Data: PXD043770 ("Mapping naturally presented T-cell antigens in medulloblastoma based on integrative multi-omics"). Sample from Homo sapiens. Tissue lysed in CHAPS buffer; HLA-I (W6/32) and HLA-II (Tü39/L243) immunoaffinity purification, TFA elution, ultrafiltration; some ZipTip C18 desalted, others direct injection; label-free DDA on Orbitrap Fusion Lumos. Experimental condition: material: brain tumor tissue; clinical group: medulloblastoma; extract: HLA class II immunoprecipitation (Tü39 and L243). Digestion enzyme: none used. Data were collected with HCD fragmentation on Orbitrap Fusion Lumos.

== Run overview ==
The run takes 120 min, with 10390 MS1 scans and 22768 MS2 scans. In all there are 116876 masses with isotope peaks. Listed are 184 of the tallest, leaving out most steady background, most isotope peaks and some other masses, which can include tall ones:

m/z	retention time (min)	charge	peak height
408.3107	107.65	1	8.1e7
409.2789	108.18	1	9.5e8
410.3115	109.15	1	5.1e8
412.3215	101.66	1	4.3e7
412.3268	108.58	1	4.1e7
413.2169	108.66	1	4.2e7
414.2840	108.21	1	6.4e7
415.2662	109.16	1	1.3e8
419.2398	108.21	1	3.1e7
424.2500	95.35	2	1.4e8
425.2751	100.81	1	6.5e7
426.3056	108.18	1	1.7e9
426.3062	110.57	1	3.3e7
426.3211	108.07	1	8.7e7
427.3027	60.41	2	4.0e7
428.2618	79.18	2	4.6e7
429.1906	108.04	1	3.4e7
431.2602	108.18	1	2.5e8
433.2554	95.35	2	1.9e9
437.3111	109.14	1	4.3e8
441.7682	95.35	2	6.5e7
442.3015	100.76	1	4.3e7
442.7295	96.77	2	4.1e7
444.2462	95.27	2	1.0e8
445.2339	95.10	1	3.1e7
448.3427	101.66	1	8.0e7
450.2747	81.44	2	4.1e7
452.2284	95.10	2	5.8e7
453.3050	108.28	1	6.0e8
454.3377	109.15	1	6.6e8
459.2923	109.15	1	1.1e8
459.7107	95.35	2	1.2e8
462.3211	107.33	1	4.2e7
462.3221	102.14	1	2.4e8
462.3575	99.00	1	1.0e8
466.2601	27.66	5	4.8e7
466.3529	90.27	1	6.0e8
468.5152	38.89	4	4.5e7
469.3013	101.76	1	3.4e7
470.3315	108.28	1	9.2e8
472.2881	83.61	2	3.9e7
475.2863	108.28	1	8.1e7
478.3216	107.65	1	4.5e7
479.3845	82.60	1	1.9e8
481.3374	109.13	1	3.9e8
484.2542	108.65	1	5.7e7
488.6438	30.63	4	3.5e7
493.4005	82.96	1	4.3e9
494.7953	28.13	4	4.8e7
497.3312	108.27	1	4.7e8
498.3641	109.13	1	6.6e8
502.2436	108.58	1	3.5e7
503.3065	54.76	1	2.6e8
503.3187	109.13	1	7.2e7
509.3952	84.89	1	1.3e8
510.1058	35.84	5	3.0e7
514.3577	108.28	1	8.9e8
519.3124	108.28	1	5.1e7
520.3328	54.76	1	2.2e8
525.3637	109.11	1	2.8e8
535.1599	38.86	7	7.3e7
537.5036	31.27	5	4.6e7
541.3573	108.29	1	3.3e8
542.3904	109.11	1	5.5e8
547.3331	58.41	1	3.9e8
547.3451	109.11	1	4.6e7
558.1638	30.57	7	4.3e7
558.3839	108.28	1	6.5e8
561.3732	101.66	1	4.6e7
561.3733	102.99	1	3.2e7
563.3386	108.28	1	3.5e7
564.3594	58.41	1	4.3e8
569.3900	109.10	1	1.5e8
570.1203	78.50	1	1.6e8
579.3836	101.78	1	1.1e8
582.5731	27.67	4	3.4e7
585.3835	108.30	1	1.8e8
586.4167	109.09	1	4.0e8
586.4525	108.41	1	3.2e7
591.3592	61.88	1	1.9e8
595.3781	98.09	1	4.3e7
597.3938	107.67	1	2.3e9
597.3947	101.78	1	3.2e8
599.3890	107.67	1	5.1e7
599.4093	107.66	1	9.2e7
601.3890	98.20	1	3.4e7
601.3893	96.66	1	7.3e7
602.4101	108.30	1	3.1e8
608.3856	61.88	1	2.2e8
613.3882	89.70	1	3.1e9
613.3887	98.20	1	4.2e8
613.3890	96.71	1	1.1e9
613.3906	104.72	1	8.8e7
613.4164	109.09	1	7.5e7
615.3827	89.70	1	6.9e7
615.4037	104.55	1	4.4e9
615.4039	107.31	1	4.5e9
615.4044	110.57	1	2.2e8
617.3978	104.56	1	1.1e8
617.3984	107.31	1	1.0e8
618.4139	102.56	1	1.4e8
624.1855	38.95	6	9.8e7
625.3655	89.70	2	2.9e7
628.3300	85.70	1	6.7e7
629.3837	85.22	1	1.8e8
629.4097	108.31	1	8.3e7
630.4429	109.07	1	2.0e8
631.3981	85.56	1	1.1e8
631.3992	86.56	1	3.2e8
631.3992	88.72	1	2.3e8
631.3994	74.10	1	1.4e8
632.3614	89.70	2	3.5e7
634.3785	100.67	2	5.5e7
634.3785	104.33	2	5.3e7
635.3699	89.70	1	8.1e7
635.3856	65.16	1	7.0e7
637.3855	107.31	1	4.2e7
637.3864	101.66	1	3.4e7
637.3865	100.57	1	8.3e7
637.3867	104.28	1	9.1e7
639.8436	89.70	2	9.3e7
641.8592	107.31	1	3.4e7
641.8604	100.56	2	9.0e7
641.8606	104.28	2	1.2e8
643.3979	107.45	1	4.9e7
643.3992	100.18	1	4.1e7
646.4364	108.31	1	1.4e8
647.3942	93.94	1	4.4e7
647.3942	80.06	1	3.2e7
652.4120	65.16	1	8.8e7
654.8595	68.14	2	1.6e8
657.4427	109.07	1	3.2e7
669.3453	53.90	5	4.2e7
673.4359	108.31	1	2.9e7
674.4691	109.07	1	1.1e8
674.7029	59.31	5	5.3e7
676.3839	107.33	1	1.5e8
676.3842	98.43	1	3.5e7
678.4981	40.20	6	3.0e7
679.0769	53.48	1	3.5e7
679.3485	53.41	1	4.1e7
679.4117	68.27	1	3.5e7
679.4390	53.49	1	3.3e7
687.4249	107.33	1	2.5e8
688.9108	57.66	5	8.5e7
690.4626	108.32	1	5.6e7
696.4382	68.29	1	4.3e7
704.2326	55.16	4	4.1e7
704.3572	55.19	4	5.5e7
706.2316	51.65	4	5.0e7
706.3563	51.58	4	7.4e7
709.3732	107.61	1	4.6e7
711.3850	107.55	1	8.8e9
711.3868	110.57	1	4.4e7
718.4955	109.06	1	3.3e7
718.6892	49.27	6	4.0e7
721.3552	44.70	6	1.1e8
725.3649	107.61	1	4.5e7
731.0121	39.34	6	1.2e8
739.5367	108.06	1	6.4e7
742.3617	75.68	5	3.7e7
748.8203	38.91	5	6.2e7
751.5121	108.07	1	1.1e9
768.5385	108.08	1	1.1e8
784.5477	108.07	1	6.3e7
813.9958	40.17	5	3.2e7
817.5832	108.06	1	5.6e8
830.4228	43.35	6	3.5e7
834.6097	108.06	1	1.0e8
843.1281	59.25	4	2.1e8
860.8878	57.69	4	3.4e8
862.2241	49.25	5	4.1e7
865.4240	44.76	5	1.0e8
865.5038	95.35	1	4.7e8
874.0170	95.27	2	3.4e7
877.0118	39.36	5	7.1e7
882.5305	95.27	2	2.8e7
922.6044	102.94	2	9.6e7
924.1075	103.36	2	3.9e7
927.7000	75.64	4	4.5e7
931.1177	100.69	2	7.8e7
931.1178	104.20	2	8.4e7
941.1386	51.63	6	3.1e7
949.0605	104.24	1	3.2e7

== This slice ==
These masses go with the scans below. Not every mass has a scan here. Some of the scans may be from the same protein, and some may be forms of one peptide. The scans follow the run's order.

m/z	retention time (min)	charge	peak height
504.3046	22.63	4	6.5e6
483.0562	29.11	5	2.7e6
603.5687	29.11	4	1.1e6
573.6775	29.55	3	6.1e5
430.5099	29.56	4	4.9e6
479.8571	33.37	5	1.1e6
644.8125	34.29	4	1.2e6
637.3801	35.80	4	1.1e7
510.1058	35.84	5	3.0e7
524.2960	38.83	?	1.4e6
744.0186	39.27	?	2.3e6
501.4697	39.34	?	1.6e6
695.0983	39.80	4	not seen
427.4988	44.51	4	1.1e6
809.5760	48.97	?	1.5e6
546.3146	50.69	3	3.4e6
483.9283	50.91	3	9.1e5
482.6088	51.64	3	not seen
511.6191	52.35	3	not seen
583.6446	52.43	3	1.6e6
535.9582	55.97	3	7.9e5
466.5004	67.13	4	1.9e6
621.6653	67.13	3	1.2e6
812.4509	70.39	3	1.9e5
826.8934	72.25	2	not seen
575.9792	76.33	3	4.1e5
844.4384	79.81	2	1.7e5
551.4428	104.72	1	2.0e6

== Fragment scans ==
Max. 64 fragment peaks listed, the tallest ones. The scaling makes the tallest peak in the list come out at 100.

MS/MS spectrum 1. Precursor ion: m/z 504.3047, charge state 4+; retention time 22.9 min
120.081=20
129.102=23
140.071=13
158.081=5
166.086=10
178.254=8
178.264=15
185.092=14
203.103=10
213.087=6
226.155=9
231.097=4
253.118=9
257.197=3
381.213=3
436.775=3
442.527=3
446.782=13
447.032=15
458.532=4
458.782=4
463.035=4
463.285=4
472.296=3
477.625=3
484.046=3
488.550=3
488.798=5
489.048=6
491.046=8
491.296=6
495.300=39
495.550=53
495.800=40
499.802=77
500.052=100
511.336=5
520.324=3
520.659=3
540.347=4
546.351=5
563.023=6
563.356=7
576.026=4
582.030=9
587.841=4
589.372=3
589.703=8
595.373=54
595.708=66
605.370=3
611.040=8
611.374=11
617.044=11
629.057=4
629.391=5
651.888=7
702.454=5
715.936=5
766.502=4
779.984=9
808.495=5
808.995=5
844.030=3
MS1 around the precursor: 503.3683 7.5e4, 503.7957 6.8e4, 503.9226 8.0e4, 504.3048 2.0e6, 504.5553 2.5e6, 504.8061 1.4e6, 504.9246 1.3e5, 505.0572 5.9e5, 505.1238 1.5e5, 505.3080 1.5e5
Ranked matches:
  ETPKKKKKRFSFKKSF	0.99
From: Myristoylated alanine-rich C-kinase substrate (MARCKS, P29966)
Fragment ions: 166.086 (y1+), 253.118 (y2+), 381.213 (y3+), 587.841 (y9++), 651.888 (y10++), 715.936 (y11++), 477.625 (y11+++), 779.984 (y12++), 520.324 (y12+++), 844.030 (y13++), 563.023 (y13+++), 595.373 (y14+++), 446.782 (y14++++), 629.057 (y15+++), 231.097 (b2+), 617.044 (b15+++), 491.296 (y4-H2O+), 213.087 (b2-H2O+), 808.495 (b13-H2O++), 203.103 (a2+), 499.802 (parent-H2O++++), 500.052 (parent-NH3++++), 226.155 (internal PK), 257.197 (internal KK), 120.081 (F immonium), 447.032 (y14++++ isotope), 520.659 (y12+++ isotope), 563.356 (y13+++ isotope), 595.708 (y14+++ isotope), 629.391 (y15+++ isotope), 808.995 (b13-H2O++ isotope)

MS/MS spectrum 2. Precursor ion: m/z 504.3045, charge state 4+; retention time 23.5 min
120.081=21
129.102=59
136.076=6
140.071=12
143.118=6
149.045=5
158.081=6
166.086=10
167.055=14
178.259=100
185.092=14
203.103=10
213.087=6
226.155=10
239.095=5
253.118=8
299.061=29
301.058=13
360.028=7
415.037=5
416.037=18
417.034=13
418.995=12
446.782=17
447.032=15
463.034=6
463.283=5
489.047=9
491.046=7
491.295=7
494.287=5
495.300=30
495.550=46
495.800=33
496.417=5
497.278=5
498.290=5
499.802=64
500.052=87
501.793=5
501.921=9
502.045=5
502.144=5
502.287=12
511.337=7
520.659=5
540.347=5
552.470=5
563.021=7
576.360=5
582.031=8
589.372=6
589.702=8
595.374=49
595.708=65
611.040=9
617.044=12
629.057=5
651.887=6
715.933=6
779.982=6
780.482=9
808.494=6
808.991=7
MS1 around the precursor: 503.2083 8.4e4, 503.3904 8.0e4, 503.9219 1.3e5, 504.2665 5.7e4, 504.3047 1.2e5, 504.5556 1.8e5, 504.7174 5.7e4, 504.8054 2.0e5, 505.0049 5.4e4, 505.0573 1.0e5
The same precursor as scan 1. Shared peaks include that scan's y2+, y10++, y11++, y12++, y13+++, y14+++, y14++++ and y15+++.
Ranked matches:
  ETPKKKKKRFSFKKSF	0.99
From: Myristoylated alanine-rich C-kinase substrate (MARCKS, P29966)
Fragment ions: 166.086 (y1+), 253.118 (y2+), 651.887 (y10++), 715.933 (y11++), 779.982 (y12++), 563.021 (y13+++), 595.374 (y14+++), 446.782 (y14++++), 629.057 (y15+++), 617.044 (b15+++), 491.295 (y4-H2O+), 213.087 (b2-H2O+), 808.494 (b13-H2O++), 808.991 (b13-NH3++), 203.103 (a2+), 499.802 (parent-H2O++++), 500.052 (parent-NH3++++), 120.081 (F immonium), 447.032 (y14++++ isotope), 595.708 (y14+++ isotope), 780.482 (y12++ isotope)

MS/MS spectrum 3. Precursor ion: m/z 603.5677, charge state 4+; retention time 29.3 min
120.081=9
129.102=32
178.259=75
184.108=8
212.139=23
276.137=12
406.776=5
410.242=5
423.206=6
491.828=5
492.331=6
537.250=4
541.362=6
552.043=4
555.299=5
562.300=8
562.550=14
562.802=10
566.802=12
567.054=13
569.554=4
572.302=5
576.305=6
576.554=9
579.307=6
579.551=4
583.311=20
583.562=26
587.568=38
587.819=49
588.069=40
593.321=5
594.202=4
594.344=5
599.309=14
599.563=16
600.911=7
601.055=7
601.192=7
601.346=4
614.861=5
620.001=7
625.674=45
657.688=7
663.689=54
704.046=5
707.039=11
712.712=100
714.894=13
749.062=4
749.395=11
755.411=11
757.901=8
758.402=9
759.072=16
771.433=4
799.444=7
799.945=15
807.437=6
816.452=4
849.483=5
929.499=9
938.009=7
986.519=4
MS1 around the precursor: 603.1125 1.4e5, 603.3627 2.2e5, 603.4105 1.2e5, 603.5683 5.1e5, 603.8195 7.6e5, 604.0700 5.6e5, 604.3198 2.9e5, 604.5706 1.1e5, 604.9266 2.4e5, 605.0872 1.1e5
Ranked matches:
  M[Oxidation]KFNPFVTSDRSKNRKRHF	0.90
From: Ribosomal protein uL24-like (RPL26L1, Q9UNX3) (or a close relative)
Fragment ions: 614.861 (y9++), 410.242 (y9+++), 593.321 (y14+++), 938.009 (y15++), 625.674 (y15+++), 663.689 (y16+++), 712.712 (y17+++), 755.411 (y18+++), 276.137 (b2+), 423.206 (b3+), 537.250 (b4+), 749.395 (b18+++), 757.901 (y12-NH3++), 807.437 (y13-NH3++), 929.499 (y15-NH3++), 986.519 (y16-NH3++), 212.139 (b2-CH4SO+), 587.568 (parent-CH4SO++++), 599.309 (parent-NH3++++), 120.081 (F immonium), 587.819 (parent-CH4SO++++ isotope), 588.069 (parent-CH4SO++++ 2nd isotope), 599.563 (parent-NH3++++ isotope), 758.402 (y12-NH3++ isotope)

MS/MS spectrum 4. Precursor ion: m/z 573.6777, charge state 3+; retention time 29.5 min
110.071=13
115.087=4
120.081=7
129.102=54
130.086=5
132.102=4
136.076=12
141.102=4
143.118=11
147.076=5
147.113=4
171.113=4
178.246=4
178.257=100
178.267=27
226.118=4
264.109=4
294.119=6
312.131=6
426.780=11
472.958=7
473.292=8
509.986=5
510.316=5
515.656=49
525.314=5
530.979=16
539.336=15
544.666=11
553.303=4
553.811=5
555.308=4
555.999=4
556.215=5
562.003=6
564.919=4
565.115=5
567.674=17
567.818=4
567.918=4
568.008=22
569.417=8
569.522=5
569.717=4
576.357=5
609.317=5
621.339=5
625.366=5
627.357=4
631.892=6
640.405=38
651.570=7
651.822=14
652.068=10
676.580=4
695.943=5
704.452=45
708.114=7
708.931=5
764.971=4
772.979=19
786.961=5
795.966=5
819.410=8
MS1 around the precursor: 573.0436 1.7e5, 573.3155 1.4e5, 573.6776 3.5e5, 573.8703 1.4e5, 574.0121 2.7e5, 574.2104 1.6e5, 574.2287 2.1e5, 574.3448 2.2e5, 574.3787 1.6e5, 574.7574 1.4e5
Ranked matches:
  SSHKTFRIKRFLAK	0.90
From: Large ribosomal subunit protein eL39 (RPL39, P62891)
Fragment ions: 147.113 (y1+), 640.405 (y10++), 704.452 (y11++), 772.979 (y12++), 515.656 (y12+++), 544.666 (y13+++), 312.131 (b3+), 786.961 (b13++), 129.102 (y1-H2O+), 130.086 (y1-NH3+), 631.892 (y10-NH3++), 695.943 (y11-NH3++), 294.119 (b3-H2O+), 147.076 (a2+), 567.674 (parent-H2O+++), 568.008 (parent-NH3+++), 110.071 (H immonium), 120.081 (F immonium)

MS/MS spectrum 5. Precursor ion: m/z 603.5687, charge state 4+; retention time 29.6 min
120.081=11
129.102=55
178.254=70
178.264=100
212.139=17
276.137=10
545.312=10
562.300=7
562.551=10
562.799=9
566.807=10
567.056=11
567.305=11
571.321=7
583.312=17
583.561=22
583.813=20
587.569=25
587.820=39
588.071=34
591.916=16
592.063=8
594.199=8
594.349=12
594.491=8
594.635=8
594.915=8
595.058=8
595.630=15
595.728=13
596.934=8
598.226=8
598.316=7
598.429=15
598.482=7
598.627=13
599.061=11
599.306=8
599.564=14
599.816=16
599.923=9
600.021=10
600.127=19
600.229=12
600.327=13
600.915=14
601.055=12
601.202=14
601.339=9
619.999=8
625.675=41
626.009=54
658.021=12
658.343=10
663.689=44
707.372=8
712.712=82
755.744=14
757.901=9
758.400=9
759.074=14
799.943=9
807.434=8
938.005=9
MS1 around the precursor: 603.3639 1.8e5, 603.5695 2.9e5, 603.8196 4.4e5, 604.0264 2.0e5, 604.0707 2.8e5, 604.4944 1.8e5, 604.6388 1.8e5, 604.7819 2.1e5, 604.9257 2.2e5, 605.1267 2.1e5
Same precursor as scan 3 and at about the same time. The peaks in common include scan 3's b2+, y15++, y15+++, y16+++ and y17+++.
Ranked matches:
  M[Oxidation]KFNPFVTSDRSKNRKRHF	0.60
From: Ribosomal protein uL24-like (RPL26L1, Q9UNX3) (or a close relative), if the peptide is right
Fragment ions: 938.005 (y15++), 625.675 (y15+++), 663.689 (y16+++), 712.712 (y17+++), 566.807 (y18++++), 276.137 (b2+), 707.372 (y11-NH3++), 757.901 (y12-NH3++), 807.434 (y13-NH3++), 212.139 (b2-CH4SO+), 587.569 (parent-CH4SO++++), 599.061 (parent-H2O++++), 599.306 (parent-NH3++++), 120.081 (F immonium), 567.056 (y18++++ isotope), 567.305 (y18++++ 2nd isotope), 587.820 (parent-CH4SO++++ isotope), 588.071 (parent-CH4SO++++ 2nd isotope), 626.009 (y15+++ isotope), 758.400 (y12-NH3++ isotope)

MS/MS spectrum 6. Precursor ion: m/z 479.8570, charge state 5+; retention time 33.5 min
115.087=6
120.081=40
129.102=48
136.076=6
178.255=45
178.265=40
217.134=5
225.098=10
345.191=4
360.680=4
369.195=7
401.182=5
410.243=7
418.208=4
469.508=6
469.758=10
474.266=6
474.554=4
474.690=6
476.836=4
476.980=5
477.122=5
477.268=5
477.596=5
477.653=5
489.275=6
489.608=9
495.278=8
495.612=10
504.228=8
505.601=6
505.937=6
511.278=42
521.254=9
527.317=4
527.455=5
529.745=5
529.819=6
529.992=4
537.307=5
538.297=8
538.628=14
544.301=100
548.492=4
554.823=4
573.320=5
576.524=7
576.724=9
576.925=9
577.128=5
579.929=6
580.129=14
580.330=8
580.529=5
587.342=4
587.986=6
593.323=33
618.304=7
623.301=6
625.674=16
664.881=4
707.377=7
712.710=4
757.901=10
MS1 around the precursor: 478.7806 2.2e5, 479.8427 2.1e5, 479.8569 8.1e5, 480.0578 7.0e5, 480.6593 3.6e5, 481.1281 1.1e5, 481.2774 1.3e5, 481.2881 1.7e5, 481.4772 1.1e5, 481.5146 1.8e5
Compared with scan 3, the neutral mass is about 15.99 Da lighter. The peaks in common include that scan's y9+++, y14+++, y15+++ and y17+++. Shifted by that mass: scan 3's b4+ to 521.254.
Ranked matches:
  MKFNPFVTSDRSKNRKRHF	0.90
From: Ribosomal protein uL24-like (RPL26L1, Q9UNX3) (or a close relative)
Fragment ions: 587.342 (y4+), 410.243 (y9+++), 477.596 (y11+++), 511.278 (y12+++), 544.301 (y13+++), 593.323 (y14+++), 625.674 (y15+++), 712.710 (y17+++), 521.254 (b4+), 618.304 (b5+), 707.377 (y11-NH3++), 757.901 (y12-NH3++), 504.228 (b4-NH3+), 120.081 (F immonium)

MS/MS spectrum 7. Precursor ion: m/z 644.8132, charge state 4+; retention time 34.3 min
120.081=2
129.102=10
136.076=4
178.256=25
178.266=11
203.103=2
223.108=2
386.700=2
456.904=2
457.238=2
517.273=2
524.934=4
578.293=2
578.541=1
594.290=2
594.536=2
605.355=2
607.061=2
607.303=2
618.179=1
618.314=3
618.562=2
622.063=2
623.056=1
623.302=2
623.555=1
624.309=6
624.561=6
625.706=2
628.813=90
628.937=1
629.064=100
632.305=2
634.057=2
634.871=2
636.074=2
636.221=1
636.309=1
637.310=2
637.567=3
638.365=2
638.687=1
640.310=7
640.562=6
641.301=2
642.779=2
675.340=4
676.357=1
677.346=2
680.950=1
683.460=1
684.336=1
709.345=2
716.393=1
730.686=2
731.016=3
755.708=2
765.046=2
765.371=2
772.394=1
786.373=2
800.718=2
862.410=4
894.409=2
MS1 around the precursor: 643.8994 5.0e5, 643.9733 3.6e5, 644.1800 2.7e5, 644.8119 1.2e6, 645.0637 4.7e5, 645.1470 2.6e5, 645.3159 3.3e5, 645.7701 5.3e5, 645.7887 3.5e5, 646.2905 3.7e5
Ranked matches:
  [Acetyl]-STRSVSSSSYRRM[Oxidation]FGGPGTASRPS	0.90
From: Vimentin (VIM, P08670)
Fragment ions: 203.103 (y2+), 517.273 (y5+), 618.314 (y6+), 675.340 (y7+), 772.394 (y8+), 386.700 (y8++), 730.686 (y21+++), 894.409 (b16-NH3++), 628.813 (parent-CH4SO++++), 640.310 (parent-H2O++++), 640.562 (parent-NH3++++), 120.081 (F immonium), 136.076 (Y immonium), 629.064 (parent-CH4SO++++ isotope), 731.016 (y21+++ isotope)

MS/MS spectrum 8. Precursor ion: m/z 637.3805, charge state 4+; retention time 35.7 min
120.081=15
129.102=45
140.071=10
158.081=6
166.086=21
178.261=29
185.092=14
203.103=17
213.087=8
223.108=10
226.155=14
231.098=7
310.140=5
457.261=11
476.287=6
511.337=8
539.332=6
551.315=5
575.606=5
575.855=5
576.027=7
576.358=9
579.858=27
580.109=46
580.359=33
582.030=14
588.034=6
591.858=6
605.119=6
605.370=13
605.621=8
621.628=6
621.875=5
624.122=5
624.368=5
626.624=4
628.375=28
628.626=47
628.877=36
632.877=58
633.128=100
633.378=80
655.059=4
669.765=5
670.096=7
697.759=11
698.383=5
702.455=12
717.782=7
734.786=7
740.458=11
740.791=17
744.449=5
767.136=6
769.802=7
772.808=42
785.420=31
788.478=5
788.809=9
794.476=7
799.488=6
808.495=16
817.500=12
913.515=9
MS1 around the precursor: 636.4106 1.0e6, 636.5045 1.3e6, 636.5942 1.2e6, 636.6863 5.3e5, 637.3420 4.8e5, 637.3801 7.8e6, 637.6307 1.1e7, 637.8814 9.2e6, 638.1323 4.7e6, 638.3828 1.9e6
Compared with scan 1, the neutral mass is about 532.30 Da heavier. Shared peaks include scan 1's b2+ and y1+. Shifted by that mass, divided by the ion's charge: scan 1's b15+++ to 794.476 (b20+++ here), y2+ to 785.420 (y7+ here), y3+ to 913.515 (y8+ here), y11+++ to 655.059 (y16+++ here), y12+++ to 697.759 (y17+++ here).
Ranked matches:
  ETPKKKKKRFSFKKSFKLSGF	0.99
From: Myristoylated alanine-rich C-kinase substrate (MARCKS, P29966)
Fragment ions: 166.086 (y1+), 223.108 (y2+), 310.140 (y3+), 551.315 (y5+), 698.383 (y6+), 785.420 (y7+), 913.515 (y8+), 457.261 (y8++), 655.059 (y16+++), 697.759 (y17+++), 740.458 (y18+++), 772.808 (y19+++), 579.858 (y19++++), 605.119 (y20++++), 231.098 (b2+), 817.500 (b13++), 588.034 (b14+++), 794.476 (b20+++), 213.087 (b2-H2O+), 744.449 (b12-H2O++), 808.495 (b13-H2O++), 203.103 (a2+), 632.877 (parent-H2O++++), 633.128 (parent-NH3++++), 476.287 (internal SFKL), 120.081 (F immonium), 580.109 (y19++++ isotope), 580.359 (y19++++ 2nd isotope), 605.370 (y20++++ isotope), 605.621 (y20++++ 2nd isotope), 633.378 (parent-NH3++++ isotope), 740.791 (y18+++ isotope)

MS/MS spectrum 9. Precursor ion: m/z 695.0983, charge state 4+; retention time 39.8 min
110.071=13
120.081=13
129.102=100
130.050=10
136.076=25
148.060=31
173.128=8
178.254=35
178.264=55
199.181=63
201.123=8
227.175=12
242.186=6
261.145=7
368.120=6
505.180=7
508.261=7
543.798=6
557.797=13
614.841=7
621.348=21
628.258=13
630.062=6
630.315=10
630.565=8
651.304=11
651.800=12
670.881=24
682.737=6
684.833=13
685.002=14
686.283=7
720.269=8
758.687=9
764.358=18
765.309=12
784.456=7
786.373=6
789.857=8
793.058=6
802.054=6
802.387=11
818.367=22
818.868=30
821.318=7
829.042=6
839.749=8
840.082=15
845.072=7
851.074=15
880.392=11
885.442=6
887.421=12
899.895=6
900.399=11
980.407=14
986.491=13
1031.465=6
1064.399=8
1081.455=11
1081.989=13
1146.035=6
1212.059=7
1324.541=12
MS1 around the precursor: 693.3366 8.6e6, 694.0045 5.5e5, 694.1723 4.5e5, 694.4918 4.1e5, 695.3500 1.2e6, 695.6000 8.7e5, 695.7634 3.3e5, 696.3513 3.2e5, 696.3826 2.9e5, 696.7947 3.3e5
Ranked matches:
  LIKTVETRDGQVINETSQHHDDLE	0.99
From: Vimentin (VIM, P08670)
Fragment ions: 148.060 (y1+), 261.145 (y2+), 628.258 (y5+), 765.309 (y6+), 980.407 (y8+), 1081.455 (y9+), 1324.541 (y11+), 1212.059 (y21++), 851.074 (y22+++), 227.175 (b2+), 621.348 (b11++), 670.881 (b12++), 839.749 (b22+++), 130.050 (y1-H2O+), 199.181 (a2+), 368.120 (internal HDD), 505.180 (internal HHDD), 110.071 (H immonium), 840.082 (b22+++ isotope)

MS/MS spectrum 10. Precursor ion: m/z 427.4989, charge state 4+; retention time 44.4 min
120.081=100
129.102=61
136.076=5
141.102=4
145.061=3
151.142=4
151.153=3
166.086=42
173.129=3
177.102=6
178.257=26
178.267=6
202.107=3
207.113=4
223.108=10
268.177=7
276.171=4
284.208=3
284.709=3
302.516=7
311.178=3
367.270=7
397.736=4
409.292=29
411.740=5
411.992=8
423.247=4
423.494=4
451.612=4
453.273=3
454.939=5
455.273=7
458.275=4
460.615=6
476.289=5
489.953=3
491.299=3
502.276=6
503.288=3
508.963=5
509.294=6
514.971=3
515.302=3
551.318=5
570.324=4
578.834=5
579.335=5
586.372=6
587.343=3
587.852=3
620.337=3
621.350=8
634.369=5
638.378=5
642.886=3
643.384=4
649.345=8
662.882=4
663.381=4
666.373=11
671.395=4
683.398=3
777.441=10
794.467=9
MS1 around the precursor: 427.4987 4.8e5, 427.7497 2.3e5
Compared with scan 8, this peptide measures about 839.53 Da lighter. The peaks in common include scan 8's y1+, y2+ and y5+. Moved by the same mass, divided by the ion's charge: scan 8's b13++ to 397.736 (b6++ here).
Ranked matches:
  KRFSFKKSFKLSGF	0.90
From: Myristoylated alanine-rich C-kinase substrate (MARCKS, P29966)
Fragment ions: 166.086 (y1+), 223.108 (y2+), 551.318 (y5+), 666.373 (b5+), 794.467 (b6+), 397.736 (b6++), 578.834 (b9++), 642.886 (b10++), 268.177 (b2-NH3+), 502.276 (b4-NH3+), 649.345 (b5-NH3+), 777.441 (b6-NH3+), 453.273 (b7-NH3++), 570.324 (b9-NH3++), 634.369 (b10-NH3++), 638.378 (a5+), 423.247 (parent-NH3++++), 145.061 (internal SG), 276.171 (internal FK), 476.289 (internal SFKL), 491.299 (internal SFKK), 120.081 (F immonium), 423.494 (parent-NH3++++ isotope), 579.335 (b9++ isotope), 643.384 (b10++ isotope)

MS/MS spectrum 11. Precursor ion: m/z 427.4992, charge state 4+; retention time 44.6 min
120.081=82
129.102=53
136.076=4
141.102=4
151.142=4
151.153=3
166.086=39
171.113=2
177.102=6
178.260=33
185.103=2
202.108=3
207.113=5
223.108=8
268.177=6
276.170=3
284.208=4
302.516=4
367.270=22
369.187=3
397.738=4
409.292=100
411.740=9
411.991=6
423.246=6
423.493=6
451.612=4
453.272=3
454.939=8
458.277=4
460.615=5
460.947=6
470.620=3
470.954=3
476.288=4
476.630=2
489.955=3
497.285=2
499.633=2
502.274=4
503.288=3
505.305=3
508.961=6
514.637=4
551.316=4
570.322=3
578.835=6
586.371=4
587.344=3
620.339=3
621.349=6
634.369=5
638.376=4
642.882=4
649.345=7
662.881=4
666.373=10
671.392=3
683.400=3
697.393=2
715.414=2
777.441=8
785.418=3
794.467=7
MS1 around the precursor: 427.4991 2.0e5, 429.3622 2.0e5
The same precursor as scan 10 and at about the same time. Shared peaks include scan 10's b5+, b6+, b6++, b9++, b10++, y1+, y2+ and y5+.
Ranked matches:
  KRFSFKKSFKLSGF	0.99
From: Myristoylated alanine-rich C-kinase substrate (MARCKS, P29966)
Fragment ions: 166.086 (y1+), 223.108 (y2+), 551.316 (y5+), 785.418 (y7+), 666.373 (b5+), 794.467 (b6+), 397.738 (b6++), 505.305 (b8++), 578.835 (b9++), 642.882 (b10++), 514.637 (b13+++), 268.177 (b2-NH3+), 502.274 (b4-NH3+), 649.345 (b5-NH3+), 777.441 (b6-NH3+), 453.272 (b7-NH3++), 570.322 (b9-NH3++), 634.369 (b10-NH3++), 638.376 (a5+), 423.246 (parent-NH3++++), 476.288 (internal SFKL), 120.081 (F immonium), 423.493 (parent-NH3++++ isotope)

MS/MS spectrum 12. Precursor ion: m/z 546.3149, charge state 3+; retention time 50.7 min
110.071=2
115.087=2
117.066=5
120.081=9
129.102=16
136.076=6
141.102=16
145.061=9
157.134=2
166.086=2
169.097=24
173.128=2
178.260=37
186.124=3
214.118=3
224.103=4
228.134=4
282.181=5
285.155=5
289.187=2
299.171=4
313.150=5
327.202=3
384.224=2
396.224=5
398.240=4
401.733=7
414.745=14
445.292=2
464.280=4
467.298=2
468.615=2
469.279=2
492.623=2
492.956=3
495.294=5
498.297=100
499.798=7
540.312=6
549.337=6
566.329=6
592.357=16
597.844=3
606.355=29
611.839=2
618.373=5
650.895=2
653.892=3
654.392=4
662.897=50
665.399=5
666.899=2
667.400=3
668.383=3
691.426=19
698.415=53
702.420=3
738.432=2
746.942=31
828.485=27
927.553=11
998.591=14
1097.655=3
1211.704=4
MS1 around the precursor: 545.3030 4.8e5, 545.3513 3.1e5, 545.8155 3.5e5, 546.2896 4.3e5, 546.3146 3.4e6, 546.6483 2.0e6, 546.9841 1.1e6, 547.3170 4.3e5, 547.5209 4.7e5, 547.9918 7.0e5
Ranked matches:
  GSPAINVAVHVFRKAA	0.99
From: Transthyretin (TTR, P02766)
Fragment ions: 289.187 (y3+), 445.292 (y4+), 592.357 (y5+), 691.426 (y6+), 828.485 (y7+), 414.745 (y7++), 927.553 (y8+), 464.280 (y8++), 998.591 (y9+), 499.798 (y9++), 1097.655 (y10+), 549.337 (y10++), 1211.704 (y11+), 606.355 (y11++), 662.897 (y12++), 698.415 (y13++), 746.942 (y14++), 498.297 (y14+++), 145.061 (b2+), 313.150 (b4+), 597.844 (y11-NH3++), 738.432 (y14-NH3++), 224.103 (b3-H2O+), 117.066 (a2+), 214.118 (a3+), 285.155 (a4+), 540.312 (parent-H2O+++), 141.102 (internal PA-CO), 169.097 (internal PA), 228.134 (internal IN), 282.181 (internal PAI), 299.171 (internal AIN), 327.202 (internal INV), 384.224 (internal NVAV), 396.224 (internal PAIN), 398.240 (internal AINV), 495.294 (internal PAINV), 566.329 (internal PAINVA), 110.071 (H immonium), 120.081 (F immonium)

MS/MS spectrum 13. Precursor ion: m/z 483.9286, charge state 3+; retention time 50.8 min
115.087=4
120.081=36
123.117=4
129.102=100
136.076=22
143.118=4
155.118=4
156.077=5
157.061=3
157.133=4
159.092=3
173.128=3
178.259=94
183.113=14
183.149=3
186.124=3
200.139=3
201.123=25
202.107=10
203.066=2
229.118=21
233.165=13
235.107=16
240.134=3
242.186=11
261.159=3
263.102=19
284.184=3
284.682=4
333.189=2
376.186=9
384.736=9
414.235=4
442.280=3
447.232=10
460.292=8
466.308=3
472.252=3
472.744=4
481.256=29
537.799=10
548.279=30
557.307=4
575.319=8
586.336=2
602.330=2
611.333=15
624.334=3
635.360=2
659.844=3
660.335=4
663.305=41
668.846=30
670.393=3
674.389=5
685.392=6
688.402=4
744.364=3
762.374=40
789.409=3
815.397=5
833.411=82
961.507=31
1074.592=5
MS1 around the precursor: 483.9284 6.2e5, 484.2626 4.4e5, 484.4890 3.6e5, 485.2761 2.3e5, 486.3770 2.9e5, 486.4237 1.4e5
Ranked matches:
  LDFLKAVDTNRAS	0.99
From: Plexin domain-containing protein 2 (PLXDC2, Q6UX71)
Fragment ions: 333.189 (y3+), 447.232 (y4+), 548.279 (y5+), 663.305 (y6+), 762.374 (y7+), 833.411 (y8+), 961.507 (y9+), 481.256 (y9++), 1074.592 (y10+), 537.799 (y10++), 611.333 (y11++), 668.846 (y12++), 229.118 (b2+), 376.186 (b3+), 688.402 (b6+), 744.364 (y7-H2O+), 815.397 (y8-H2O+), 472.252 (y9-H2O++), 472.744 (y9-NH3++), 602.330 (y11-H2O++), 659.844 (y12-H2O++), 660.335 (y12-NH3++), 670.393 (b6-H2O+), 201.123 (a2+), 200.139 (internal KA), 233.165 (internal FL-CO), 235.107 (internal DF-CO), 242.186 (internal LK), 261.159 (internal FL), 263.102 (internal DF), 414.235 (internal KAVD), 460.292 (internal FLKA), 120.081 (F immonium)

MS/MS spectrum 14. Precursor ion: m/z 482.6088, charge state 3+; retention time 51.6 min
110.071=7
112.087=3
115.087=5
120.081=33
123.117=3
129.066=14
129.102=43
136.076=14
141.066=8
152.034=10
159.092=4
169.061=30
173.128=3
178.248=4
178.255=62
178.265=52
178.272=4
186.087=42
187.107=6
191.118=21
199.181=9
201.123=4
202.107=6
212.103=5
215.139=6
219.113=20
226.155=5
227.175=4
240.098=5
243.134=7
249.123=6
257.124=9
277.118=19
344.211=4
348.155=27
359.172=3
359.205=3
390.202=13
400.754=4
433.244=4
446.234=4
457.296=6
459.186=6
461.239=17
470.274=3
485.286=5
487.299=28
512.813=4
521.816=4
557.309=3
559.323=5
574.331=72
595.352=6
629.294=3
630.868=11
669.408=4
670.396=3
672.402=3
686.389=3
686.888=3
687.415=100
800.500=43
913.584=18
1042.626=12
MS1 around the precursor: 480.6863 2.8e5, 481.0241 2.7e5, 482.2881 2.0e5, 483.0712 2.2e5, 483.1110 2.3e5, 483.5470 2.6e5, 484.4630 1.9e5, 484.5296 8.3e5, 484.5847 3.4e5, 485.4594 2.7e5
Ranked matches:
  GQAFELILSPRSK	0.99
From: Stathmin (STMN1, P16949)
Fragment ions: 487.299 (y4+), 574.331 (y5+), 687.415 (y6+), 344.211 (y6++), 800.500 (y7+), 400.754 (y7++), 913.584 (y8+), 457.296 (y8++), 1042.626 (y9+), 521.816 (y9++), 595.352 (y10++), 630.868 (y11++), 186.087 (b2+), 257.124 (b3+), 129.102 (y1-H2O+), 470.274 (y4-NH3+), 557.309 (y5-NH3+), 669.408 (y6-H2O+), 670.396 (y6-NH3+), 512.813 (y9-H2O++), 686.389 (y12-NH3++), 169.061 (b2-NH3+), 240.098 (b3-NH3+), 629.294 (b6-NH3+), 173.128 (internal LS-CO), 191.118 (internal AF-CO), 199.181 (internal LI-CO), 201.123 (internal LS), 215.139 (internal EL-CO), 219.113 (internal AF), 227.175 (internal LI), 243.134 (internal EL), 249.123 (internal FE-CO), 277.118 (internal FE), 348.155 (internal AFE), 390.202 (internal FEL), 461.239 (internal AFEL), 112.087 (R-NH3 immonium), 120.081 (F immonium), 686.888 (y12-NH3++ isotope)

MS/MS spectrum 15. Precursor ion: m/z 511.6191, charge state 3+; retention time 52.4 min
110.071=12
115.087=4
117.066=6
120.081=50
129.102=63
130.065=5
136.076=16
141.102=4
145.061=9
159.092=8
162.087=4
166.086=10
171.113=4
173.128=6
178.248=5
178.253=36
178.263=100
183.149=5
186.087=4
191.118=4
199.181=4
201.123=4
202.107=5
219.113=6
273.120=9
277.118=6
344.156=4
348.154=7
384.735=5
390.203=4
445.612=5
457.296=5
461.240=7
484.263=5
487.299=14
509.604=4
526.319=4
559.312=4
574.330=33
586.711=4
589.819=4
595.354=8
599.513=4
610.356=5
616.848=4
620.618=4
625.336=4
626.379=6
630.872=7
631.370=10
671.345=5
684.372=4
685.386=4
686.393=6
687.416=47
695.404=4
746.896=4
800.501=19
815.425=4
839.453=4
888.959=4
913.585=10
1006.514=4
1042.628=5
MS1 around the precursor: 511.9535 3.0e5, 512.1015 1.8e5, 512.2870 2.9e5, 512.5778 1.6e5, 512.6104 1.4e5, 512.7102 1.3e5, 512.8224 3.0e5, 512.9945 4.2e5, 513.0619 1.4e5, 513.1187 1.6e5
Compared with scan 14, the neutral mass is about 87.03 Da heavier. The peaks in common include scan 14's y5+, y6+, y7+, y8+, y8++, y9+, y10++ and y11++. Moved by the same mass: that scan's b2+ to 273.120 (b3+ here), b3+ to 344.156 (b4+ here).
Ranked matches:
  SGQAFELILSPRSK	0.99
From: Stathmin (STMN1, P16949)
Fragment ions: 487.299 (y4+), 574.330 (y5+), 687.416 (y6+), 800.501 (y7+), 913.585 (y8+), 457.296 (y8++), 1042.628 (y9+), 595.354 (y10++), 630.872 (y11++), 145.061 (b2+), 273.120 (b3+), 344.156 (b4+), 129.102 (y1-H2O+), 686.393 (y12-NH3++), 117.066 (a2+), 348.154 (internal AFE), 390.203 (internal FEL), 461.240 (internal AFEL), 120.081 (F immonium), 631.370 (y11++ isotope)

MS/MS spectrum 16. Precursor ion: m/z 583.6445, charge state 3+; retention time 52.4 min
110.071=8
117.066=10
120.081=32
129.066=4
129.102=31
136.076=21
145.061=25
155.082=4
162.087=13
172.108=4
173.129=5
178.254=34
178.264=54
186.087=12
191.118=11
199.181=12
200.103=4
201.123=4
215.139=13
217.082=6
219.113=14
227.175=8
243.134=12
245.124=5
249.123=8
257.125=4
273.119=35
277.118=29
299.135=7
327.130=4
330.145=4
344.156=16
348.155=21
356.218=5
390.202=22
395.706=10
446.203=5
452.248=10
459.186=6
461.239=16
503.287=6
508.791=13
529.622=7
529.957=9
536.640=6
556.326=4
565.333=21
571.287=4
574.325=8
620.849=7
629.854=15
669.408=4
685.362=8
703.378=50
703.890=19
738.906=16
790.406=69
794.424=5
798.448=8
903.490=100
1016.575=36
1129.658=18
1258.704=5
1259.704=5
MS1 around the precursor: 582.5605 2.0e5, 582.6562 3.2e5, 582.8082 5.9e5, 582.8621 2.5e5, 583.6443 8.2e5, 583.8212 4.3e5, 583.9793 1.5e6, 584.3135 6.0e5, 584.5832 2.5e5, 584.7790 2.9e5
Compared with scan 15, the neutral mass is about 216.08 Da heavier. Recurring here: that scan's b2+, b3+ and b4+. Moved by the same mass: that scan's y4+ to 703.378 (y6+ here), y5+ to 790.406 (y7+ here), y6+ to 903.490 (y8+ here), y7+ to 1016.575 (y9+ here), y8+ to 1129.658 (y10+ here).
Ranked matches:
  SGQAFELILSPRSKES	0.99
From: Stathmin (STMN1, P16949)
Fragment ions: 703.378 (y6+), 790.406 (y7+), 395.706 (y7++), 903.490 (y8+), 452.248 (y8++), 1016.575 (y9+), 508.791 (y9++), 1129.658 (y10+), 565.333 (y10++), 1258.704 (y11+), 629.854 (y11++), 738.906 (y13++), 145.061 (b2+), 273.119 (b3+), 344.156 (b4+), 217.082 (y2-H2O+), 685.362 (y6-H2O+), 556.326 (y10-H2O++), 620.849 (y11-H2O++), 794.424 (y14-NH3++), 327.130 (b4-NH3+), 117.066 (a2+), 245.124 (a3+), 172.108 (internal QA-CO), 173.129 (internal LS-CO), 186.087 (internal GQ), 191.118 (internal AF-CO), 199.181 (internal LI-CO), 200.103 (internal QA), 201.123 (internal LS), 215.139 (internal EL-CO), 219.113 (internal AF), 227.175 (internal LI), 243.134 (internal EL), 249.123 (internal FE-CO), 257.125 (internal GQA), 277.118 (internal FE), 330.145 (internal AFE-H2O), 348.155 (internal AFE), 356.218 (internal ELI), 390.202 (internal FEL), 461.239 (internal AFEL), 503.287 (internal FELI), 120.081 (F immonium), 1259.704 (y11+ isotope)

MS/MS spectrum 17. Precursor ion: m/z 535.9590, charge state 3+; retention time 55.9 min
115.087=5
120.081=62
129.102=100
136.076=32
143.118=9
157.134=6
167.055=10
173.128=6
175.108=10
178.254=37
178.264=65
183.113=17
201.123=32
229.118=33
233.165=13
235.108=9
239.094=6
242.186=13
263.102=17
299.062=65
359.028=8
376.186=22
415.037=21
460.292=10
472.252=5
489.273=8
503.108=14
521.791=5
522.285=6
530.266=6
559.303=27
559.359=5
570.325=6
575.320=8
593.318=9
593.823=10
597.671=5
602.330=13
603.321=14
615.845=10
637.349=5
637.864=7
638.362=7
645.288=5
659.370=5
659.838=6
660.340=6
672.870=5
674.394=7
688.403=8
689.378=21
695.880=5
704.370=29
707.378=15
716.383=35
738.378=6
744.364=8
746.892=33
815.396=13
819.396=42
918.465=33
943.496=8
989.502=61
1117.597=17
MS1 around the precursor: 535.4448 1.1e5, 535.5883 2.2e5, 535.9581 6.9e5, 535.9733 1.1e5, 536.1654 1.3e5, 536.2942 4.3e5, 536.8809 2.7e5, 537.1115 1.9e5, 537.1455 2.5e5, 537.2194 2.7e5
Compared with scan 13, this peptide measures about 156.09 Da heavier. The peaks in common include scan 13's b2+, b3+ and b6+. Shifted by that mass: that scan's y4+ to 603.321 (y6+ here), y5+ to 704.370 (y7+ here), y6+ to 819.396 (y8+ here), y7+ to 918.465 (y9+ here), y8+ to 989.502 (y10+ here).
Ranked matches:
  LDFLKAVDTNRASVG	0.99
From: Plexin domain-containing protein 2 (PLXDC2, Q6UX71)
Fragment ions: 175.108 (y2+), 603.321 (y6+), 704.370 (y7+), 819.396 (y8+), 918.465 (y9+), 989.502 (y10+), 615.845 (y12++), 689.378 (y13++), 746.892 (y14++), 229.118 (b2+), 376.186 (b3+), 489.273 (b4+), 688.403 (b6+), 1117.597 (b10+), 559.303 (b10++), 637.349 (b11++), 672.870 (b12++), 716.383 (b13++), 472.252 (y5-NH3+), 738.378 (y14-NH3++), 707.378 (b13-H2O++), 201.123 (a2+), 235.108 (internal DF-CO), 242.186 (internal LK), 263.102 (internal DF), 460.292 (internal FLKA), 120.081 (F immonium)

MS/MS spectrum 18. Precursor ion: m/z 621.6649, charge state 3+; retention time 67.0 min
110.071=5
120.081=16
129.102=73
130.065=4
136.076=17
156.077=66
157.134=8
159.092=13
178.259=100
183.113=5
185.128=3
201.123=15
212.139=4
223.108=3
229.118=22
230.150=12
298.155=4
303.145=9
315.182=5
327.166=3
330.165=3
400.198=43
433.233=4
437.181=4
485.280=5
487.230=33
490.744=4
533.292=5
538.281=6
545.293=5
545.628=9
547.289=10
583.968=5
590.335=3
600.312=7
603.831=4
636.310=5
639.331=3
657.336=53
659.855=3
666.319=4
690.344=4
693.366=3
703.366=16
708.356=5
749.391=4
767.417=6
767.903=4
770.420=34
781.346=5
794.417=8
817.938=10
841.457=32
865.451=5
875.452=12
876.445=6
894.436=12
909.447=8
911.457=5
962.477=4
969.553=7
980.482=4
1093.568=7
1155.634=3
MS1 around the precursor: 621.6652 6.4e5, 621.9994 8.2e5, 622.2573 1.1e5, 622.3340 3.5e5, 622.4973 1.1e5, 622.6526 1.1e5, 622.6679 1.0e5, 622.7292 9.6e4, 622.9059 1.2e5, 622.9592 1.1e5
Ranked matches:
  IDTKSYWKALGISPFH	0.99
From: Transthyretin (TTR, P02766)
Fragment ions: 156.077 (y1+), 303.145 (y2+), 400.198 (y3+), 487.230 (y4+), 600.312 (y5+), 657.336 (y6+), 770.420 (y7+), 841.457 (y8+), 969.553 (y9+), 485.280 (y9++), 1155.634 (y10+), 659.855 (y11++), 703.366 (y12++), 767.417 (y13++), 817.938 (y14++), 545.628 (y14+++), 875.452 (y15++), 583.968 (y15+++), 229.118 (b2+), 330.165 (b3+), 545.293 (b5+), 708.356 (b6+), 894.436 (b7+), 1093.568 (b9+), 547.289 (b9++), 603.831 (b10++), 639.331 (y6-H2O+), 690.344 (b6-H2O+), 538.281 (b9-H2O++), 201.123 (a2+), 157.134 (internal AL-CO), 185.128 (internal AL), 212.139 (internal TK-H2O), 230.150 (internal TK), 315.182 (internal WK), 437.181 (internal SYW), 110.071 (H immonium), 120.081 (F immonium), 136.076 (Y immonium), 159.092 (W immonium)

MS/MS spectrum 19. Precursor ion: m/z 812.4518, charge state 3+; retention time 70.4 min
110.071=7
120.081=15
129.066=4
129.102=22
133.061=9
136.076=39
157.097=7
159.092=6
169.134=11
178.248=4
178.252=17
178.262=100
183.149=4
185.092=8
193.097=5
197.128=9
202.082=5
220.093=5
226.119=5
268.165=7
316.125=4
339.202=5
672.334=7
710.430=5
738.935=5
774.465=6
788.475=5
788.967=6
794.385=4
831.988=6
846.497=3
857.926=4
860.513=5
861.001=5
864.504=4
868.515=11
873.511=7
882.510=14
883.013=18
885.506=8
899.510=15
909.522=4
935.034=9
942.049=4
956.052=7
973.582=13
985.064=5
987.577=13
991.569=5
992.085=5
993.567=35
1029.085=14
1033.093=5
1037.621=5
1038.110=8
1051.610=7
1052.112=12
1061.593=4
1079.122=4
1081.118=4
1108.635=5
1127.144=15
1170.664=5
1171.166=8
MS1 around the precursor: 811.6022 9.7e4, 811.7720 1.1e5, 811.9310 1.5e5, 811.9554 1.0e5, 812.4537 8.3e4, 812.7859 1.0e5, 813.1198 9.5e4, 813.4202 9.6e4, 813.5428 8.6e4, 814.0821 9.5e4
Ranked matches:
  LAGRDLSRLPQLVGVSTPLQGGSN	0.90
From: Beta-1,4-galactosyltransferase 1 (B4GALT1, P15291)
Fragment ions: 133.061 (y1+), 220.093 (y2+), 672.334 (y7+), 710.430 (b13++), 738.935 (b14++), 788.475 (b15++), 831.988 (b16++), 882.510 (b17++), 987.577 (b19++), 1051.610 (b20++), 1108.635 (b22++), 202.082 (y2-H2O+), 316.125 (y4-H2O+), 873.511 (b17-H2O++), 883.013 (b17++ isotope), 1052.112 (b20++ isotope)

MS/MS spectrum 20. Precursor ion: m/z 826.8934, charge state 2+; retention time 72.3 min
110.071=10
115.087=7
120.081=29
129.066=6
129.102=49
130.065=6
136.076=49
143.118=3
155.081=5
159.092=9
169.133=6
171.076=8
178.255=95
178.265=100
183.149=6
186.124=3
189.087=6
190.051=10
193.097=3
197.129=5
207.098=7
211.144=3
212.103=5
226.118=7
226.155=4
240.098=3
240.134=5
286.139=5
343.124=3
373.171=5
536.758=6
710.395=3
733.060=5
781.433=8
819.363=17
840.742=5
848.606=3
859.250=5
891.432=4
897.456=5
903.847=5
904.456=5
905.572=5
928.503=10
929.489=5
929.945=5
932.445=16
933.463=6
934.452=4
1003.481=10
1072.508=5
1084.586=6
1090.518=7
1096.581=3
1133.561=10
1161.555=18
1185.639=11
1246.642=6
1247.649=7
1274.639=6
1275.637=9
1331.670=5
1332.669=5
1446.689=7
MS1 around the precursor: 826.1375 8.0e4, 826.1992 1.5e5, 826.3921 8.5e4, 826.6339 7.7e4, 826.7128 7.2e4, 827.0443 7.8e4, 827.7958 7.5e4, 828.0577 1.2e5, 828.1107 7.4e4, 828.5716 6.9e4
Ranked matches:
  DRPSFSEIASALGDST	0.99
From: Inactive tyrosine-protein kinase 7 (PTK7, Q13308)
Fragment ions: 207.098 (y2+), 819.363 (b7+), 932.445 (b8+), 1003.481 (b9+), 1090.518 (b10+), 1161.555 (b11+), 1274.639 (b12+), 1331.670 (b13+), 1446.689 (b14+), 189.087 (y2-H2O+), 1072.508 (b10-H2O+), 536.758 (b10-H2O++), 904.456 (a8+), 1133.561 (a11+), 1246.642 (a12+), 120.081 (F immonium), 1247.649 (a12+ isotope), 1275.637 (b12+ isotope), 1332.669 (b13+ isotope)

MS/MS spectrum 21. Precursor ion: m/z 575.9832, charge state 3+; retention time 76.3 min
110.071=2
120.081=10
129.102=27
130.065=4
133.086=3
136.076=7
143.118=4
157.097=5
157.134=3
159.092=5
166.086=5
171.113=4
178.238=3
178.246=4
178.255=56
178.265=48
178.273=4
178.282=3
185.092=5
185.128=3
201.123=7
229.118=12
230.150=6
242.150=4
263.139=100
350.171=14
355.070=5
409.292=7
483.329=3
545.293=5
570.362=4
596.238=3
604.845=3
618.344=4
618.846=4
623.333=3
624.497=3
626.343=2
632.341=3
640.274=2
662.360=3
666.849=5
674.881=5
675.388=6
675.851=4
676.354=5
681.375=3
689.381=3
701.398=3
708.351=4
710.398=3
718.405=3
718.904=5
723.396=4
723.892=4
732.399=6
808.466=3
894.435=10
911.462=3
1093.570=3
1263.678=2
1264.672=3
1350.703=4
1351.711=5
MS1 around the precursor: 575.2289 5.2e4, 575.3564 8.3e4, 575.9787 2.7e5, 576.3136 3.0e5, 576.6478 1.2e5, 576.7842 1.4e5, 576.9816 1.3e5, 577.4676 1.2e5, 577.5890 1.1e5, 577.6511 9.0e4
Compared with scan 18, this peptide measures about 137.05 Da lighter. Recurring here: that scan's b2+, b5+, b6+, b7+ and b9+.
Ranked matches:
  IDTKSYWKALGISPF	0.90
From: Transthyretin (TTR, P02766)
Fragment ions: 166.086 (y1+), 263.139 (y2+), 350.171 (y3+), 229.118 (b2+), 545.293 (b5+), 708.351 (b6+), 894.435 (b7+), 1093.570 (b9+), 1263.678 (b11+), 632.341 (b11++), 732.399 (b13++), 623.333 (b11-H2O++), 723.396 (b13-H2O++), 723.892 (b13-NH3++), 201.123 (a2+), 143.118 (internal LG-CO), 157.097 (internal SP-CO), 157.134 (internal AL-CO), 171.113 (internal LG), 185.092 (internal SP), 185.128 (internal AL), 230.150 (internal TK), 242.150 (internal ALG), 120.081 (F immonium), 136.076 (Y immonium), 159.092 (W immonium), 1264.672 (b11+ isotope)

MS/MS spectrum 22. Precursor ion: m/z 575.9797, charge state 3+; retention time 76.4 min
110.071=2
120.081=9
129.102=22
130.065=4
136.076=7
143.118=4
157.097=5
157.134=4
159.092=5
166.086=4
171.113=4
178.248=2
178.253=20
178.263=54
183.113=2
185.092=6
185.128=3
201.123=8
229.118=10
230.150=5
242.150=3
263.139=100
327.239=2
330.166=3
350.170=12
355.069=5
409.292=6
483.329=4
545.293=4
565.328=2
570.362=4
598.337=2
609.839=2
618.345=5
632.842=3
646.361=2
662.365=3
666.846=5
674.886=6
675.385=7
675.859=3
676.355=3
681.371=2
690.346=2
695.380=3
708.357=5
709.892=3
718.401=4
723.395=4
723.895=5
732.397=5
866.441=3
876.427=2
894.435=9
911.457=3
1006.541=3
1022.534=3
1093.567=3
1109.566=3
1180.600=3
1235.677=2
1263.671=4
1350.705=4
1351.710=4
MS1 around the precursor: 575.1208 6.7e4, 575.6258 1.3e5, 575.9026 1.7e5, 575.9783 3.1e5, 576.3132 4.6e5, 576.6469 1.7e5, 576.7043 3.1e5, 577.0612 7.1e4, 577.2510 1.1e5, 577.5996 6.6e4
Same precursor as scan 21 and at about the same time. The peaks in common include scan 21's b6+, b7+, b9+, b11+, b13++, y1+, y2+ and y3+.
Ranked matches:
  IDTKSYWKALGISPF	0.99
From: Transthyretin (TTR, P02766)
Fragment ions: 166.086 (y1+), 263.139 (y2+), 350.170 (y3+), 229.118 (b2+), 330.166 (b3+), 545.293 (b5+), 708.357 (b6+), 894.435 (b7+), 1022.534 (b8+), 1093.567 (b9+), 1263.671 (b11+), 732.397 (b13++), 690.346 (b6-H2O+), 876.427 (b7-H2O+), 723.395 (b13-H2O++), 201.123 (a2+), 866.441 (a7+), 1235.677 (a11+), 143.118 (internal LG-CO), 157.097 (internal SP-CO), 157.134 (internal AL-CO), 171.113 (internal LG), 185.092 (internal SP), 185.128 (internal AL), 230.150 (internal TK), 242.150 (internal ALG), 120.081 (F immonium), 136.076 (Y immonium), 159.092 (W immonium), 723.895 (b13-H2O++ isotope)

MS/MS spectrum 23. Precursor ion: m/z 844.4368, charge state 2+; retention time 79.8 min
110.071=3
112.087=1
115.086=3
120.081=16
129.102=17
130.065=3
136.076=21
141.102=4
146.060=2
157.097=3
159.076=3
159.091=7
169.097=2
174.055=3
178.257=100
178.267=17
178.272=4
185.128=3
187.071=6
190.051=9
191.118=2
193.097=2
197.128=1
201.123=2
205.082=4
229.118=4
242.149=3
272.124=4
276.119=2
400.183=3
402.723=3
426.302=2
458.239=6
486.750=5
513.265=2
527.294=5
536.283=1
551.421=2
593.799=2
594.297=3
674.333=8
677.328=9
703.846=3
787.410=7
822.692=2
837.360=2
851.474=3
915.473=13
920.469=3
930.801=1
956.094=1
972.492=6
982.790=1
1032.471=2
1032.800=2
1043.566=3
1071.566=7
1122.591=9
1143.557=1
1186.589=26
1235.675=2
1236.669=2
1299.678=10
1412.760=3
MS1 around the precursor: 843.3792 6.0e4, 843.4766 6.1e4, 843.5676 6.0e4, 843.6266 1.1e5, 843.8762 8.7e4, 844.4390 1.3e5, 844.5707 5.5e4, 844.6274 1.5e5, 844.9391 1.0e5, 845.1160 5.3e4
Ranked matches:
  DARALM[Oxidation]LQGVDLLADA	0.99
From: 60 kDa heat shock protein, mitochondrial (HSPD1, P10809)
Fragment ions: 205.082 (y2+), 276.119 (y3+), 187.071 (b2+), 527.294 (b5+), 674.333 (b6+), 787.410 (b7+), 915.473 (b8+), 458.239 (b8++), 972.492 (b9+), 486.750 (b9++), 1071.566 (b10+), 536.283 (b10++), 1186.589 (b11+), 593.799 (b11++), 1299.678 (b12+), 1412.760 (b13+), 851.474 (b8-CH4SO+), 1122.591 (b11-CH4SO+), 1235.675 (b12-CH4SO+), 159.076 (a2+), 1043.566 (a10+), 272.124 (internal GVD), 400.183 (internal QGVD), 112.087 (R-NH3 immonium), 1236.669 (b12-CH4SO+ isotope)

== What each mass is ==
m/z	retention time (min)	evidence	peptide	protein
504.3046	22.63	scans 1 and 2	ETPKKKKKRFSFKKSF	MARCKS
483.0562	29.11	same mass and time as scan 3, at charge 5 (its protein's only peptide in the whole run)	M[Oxidation]KFNPFVTSDRSKNRKRHF	RPL26L1 (or a close relative) (rests on one peptide)
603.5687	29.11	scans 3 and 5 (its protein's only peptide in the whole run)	M[Oxidation]KFNPFVTSDRSKNRKRHF	RPL26L1 (or a close relative) (rests on one peptide)
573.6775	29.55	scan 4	SSHKTFRIKRFLAK	RPL39
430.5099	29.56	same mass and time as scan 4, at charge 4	SSHKTFRIKRFLAK	RPL39
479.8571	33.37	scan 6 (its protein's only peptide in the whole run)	MKFNPFVTSDRSKNRKRHF	RPL26L1 (or a close relative) (rests on one peptide)
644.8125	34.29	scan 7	[Acetyl]-STRSVSSSSYRRM[Oxidation]FGGPGTASRPS	VIM
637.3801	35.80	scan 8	ETPKKKKKRFSFKKSFKLSGF	MARCKS
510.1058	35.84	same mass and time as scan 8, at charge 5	ETPKKKKKRFSFKKSFKLSGF	MARCKS
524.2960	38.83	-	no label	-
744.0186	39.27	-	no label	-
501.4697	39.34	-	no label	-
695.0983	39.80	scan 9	LIKTVETRDGQVINETSQHHDDLE	VIM
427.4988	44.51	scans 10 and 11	KRFSFKKSFKLSGF	MARCKS
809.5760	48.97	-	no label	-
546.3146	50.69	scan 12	GSPAINVAVHVFRKAA	TTR
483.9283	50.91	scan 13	LDFLKAVDTNRAS	PLXDC2
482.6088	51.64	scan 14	GQAFELILSPRSK	STMN1
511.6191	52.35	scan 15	SGQAFELILSPRSK	STMN1
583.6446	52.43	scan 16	SGQAFELILSPRSKES	STMN1
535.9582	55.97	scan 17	LDFLKAVDTNRASVG	PLXDC2
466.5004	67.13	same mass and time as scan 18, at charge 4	IDTKSYWKALGISPFH	TTR
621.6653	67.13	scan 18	IDTKSYWKALGISPFH	TTR
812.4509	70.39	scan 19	LAGRDLSRLPQLVGVSTPLQGGSN	B4GALT1
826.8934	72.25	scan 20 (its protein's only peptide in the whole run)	DRPSFSEIASALGDST	PTK7 (rests on one peptide)
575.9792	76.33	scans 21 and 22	IDTKSYWKALGISPF	TTR
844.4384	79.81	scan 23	DARALM[Oxidation]LQGVDLLADA	HSPD1
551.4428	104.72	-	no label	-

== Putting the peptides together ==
- Scans 1, 2, 8, 10 and 11: 3 peptides of Myristoylated alanine-rich C-kinase substrate (MARCKS, P29966). These scans cover residues 149-169 of its 332 residues.
- Scans 7 and 9: 2 peptides of Vimentin (VIM, P08670). These scans cover residues 2-25 and 443-466 of its 466 residues.
- Scans 12, 18, 21 and 22: 3 peptides of Transthyretin (TTR, P02766). These scans cover residues 42-57 and 93-108 of its 147 residues.
- Scans 13 and 17: 2 peptides of Plexin domain-containing protein 2 (PLXDC2, Q6UX71). These scans cover residues 69-83 of its 529 residues.
- Scans 14, 15 and 16: 3 peptides of Stathmin (STMN1, P16949). These scans cover residues 16-31 of its 149 residues.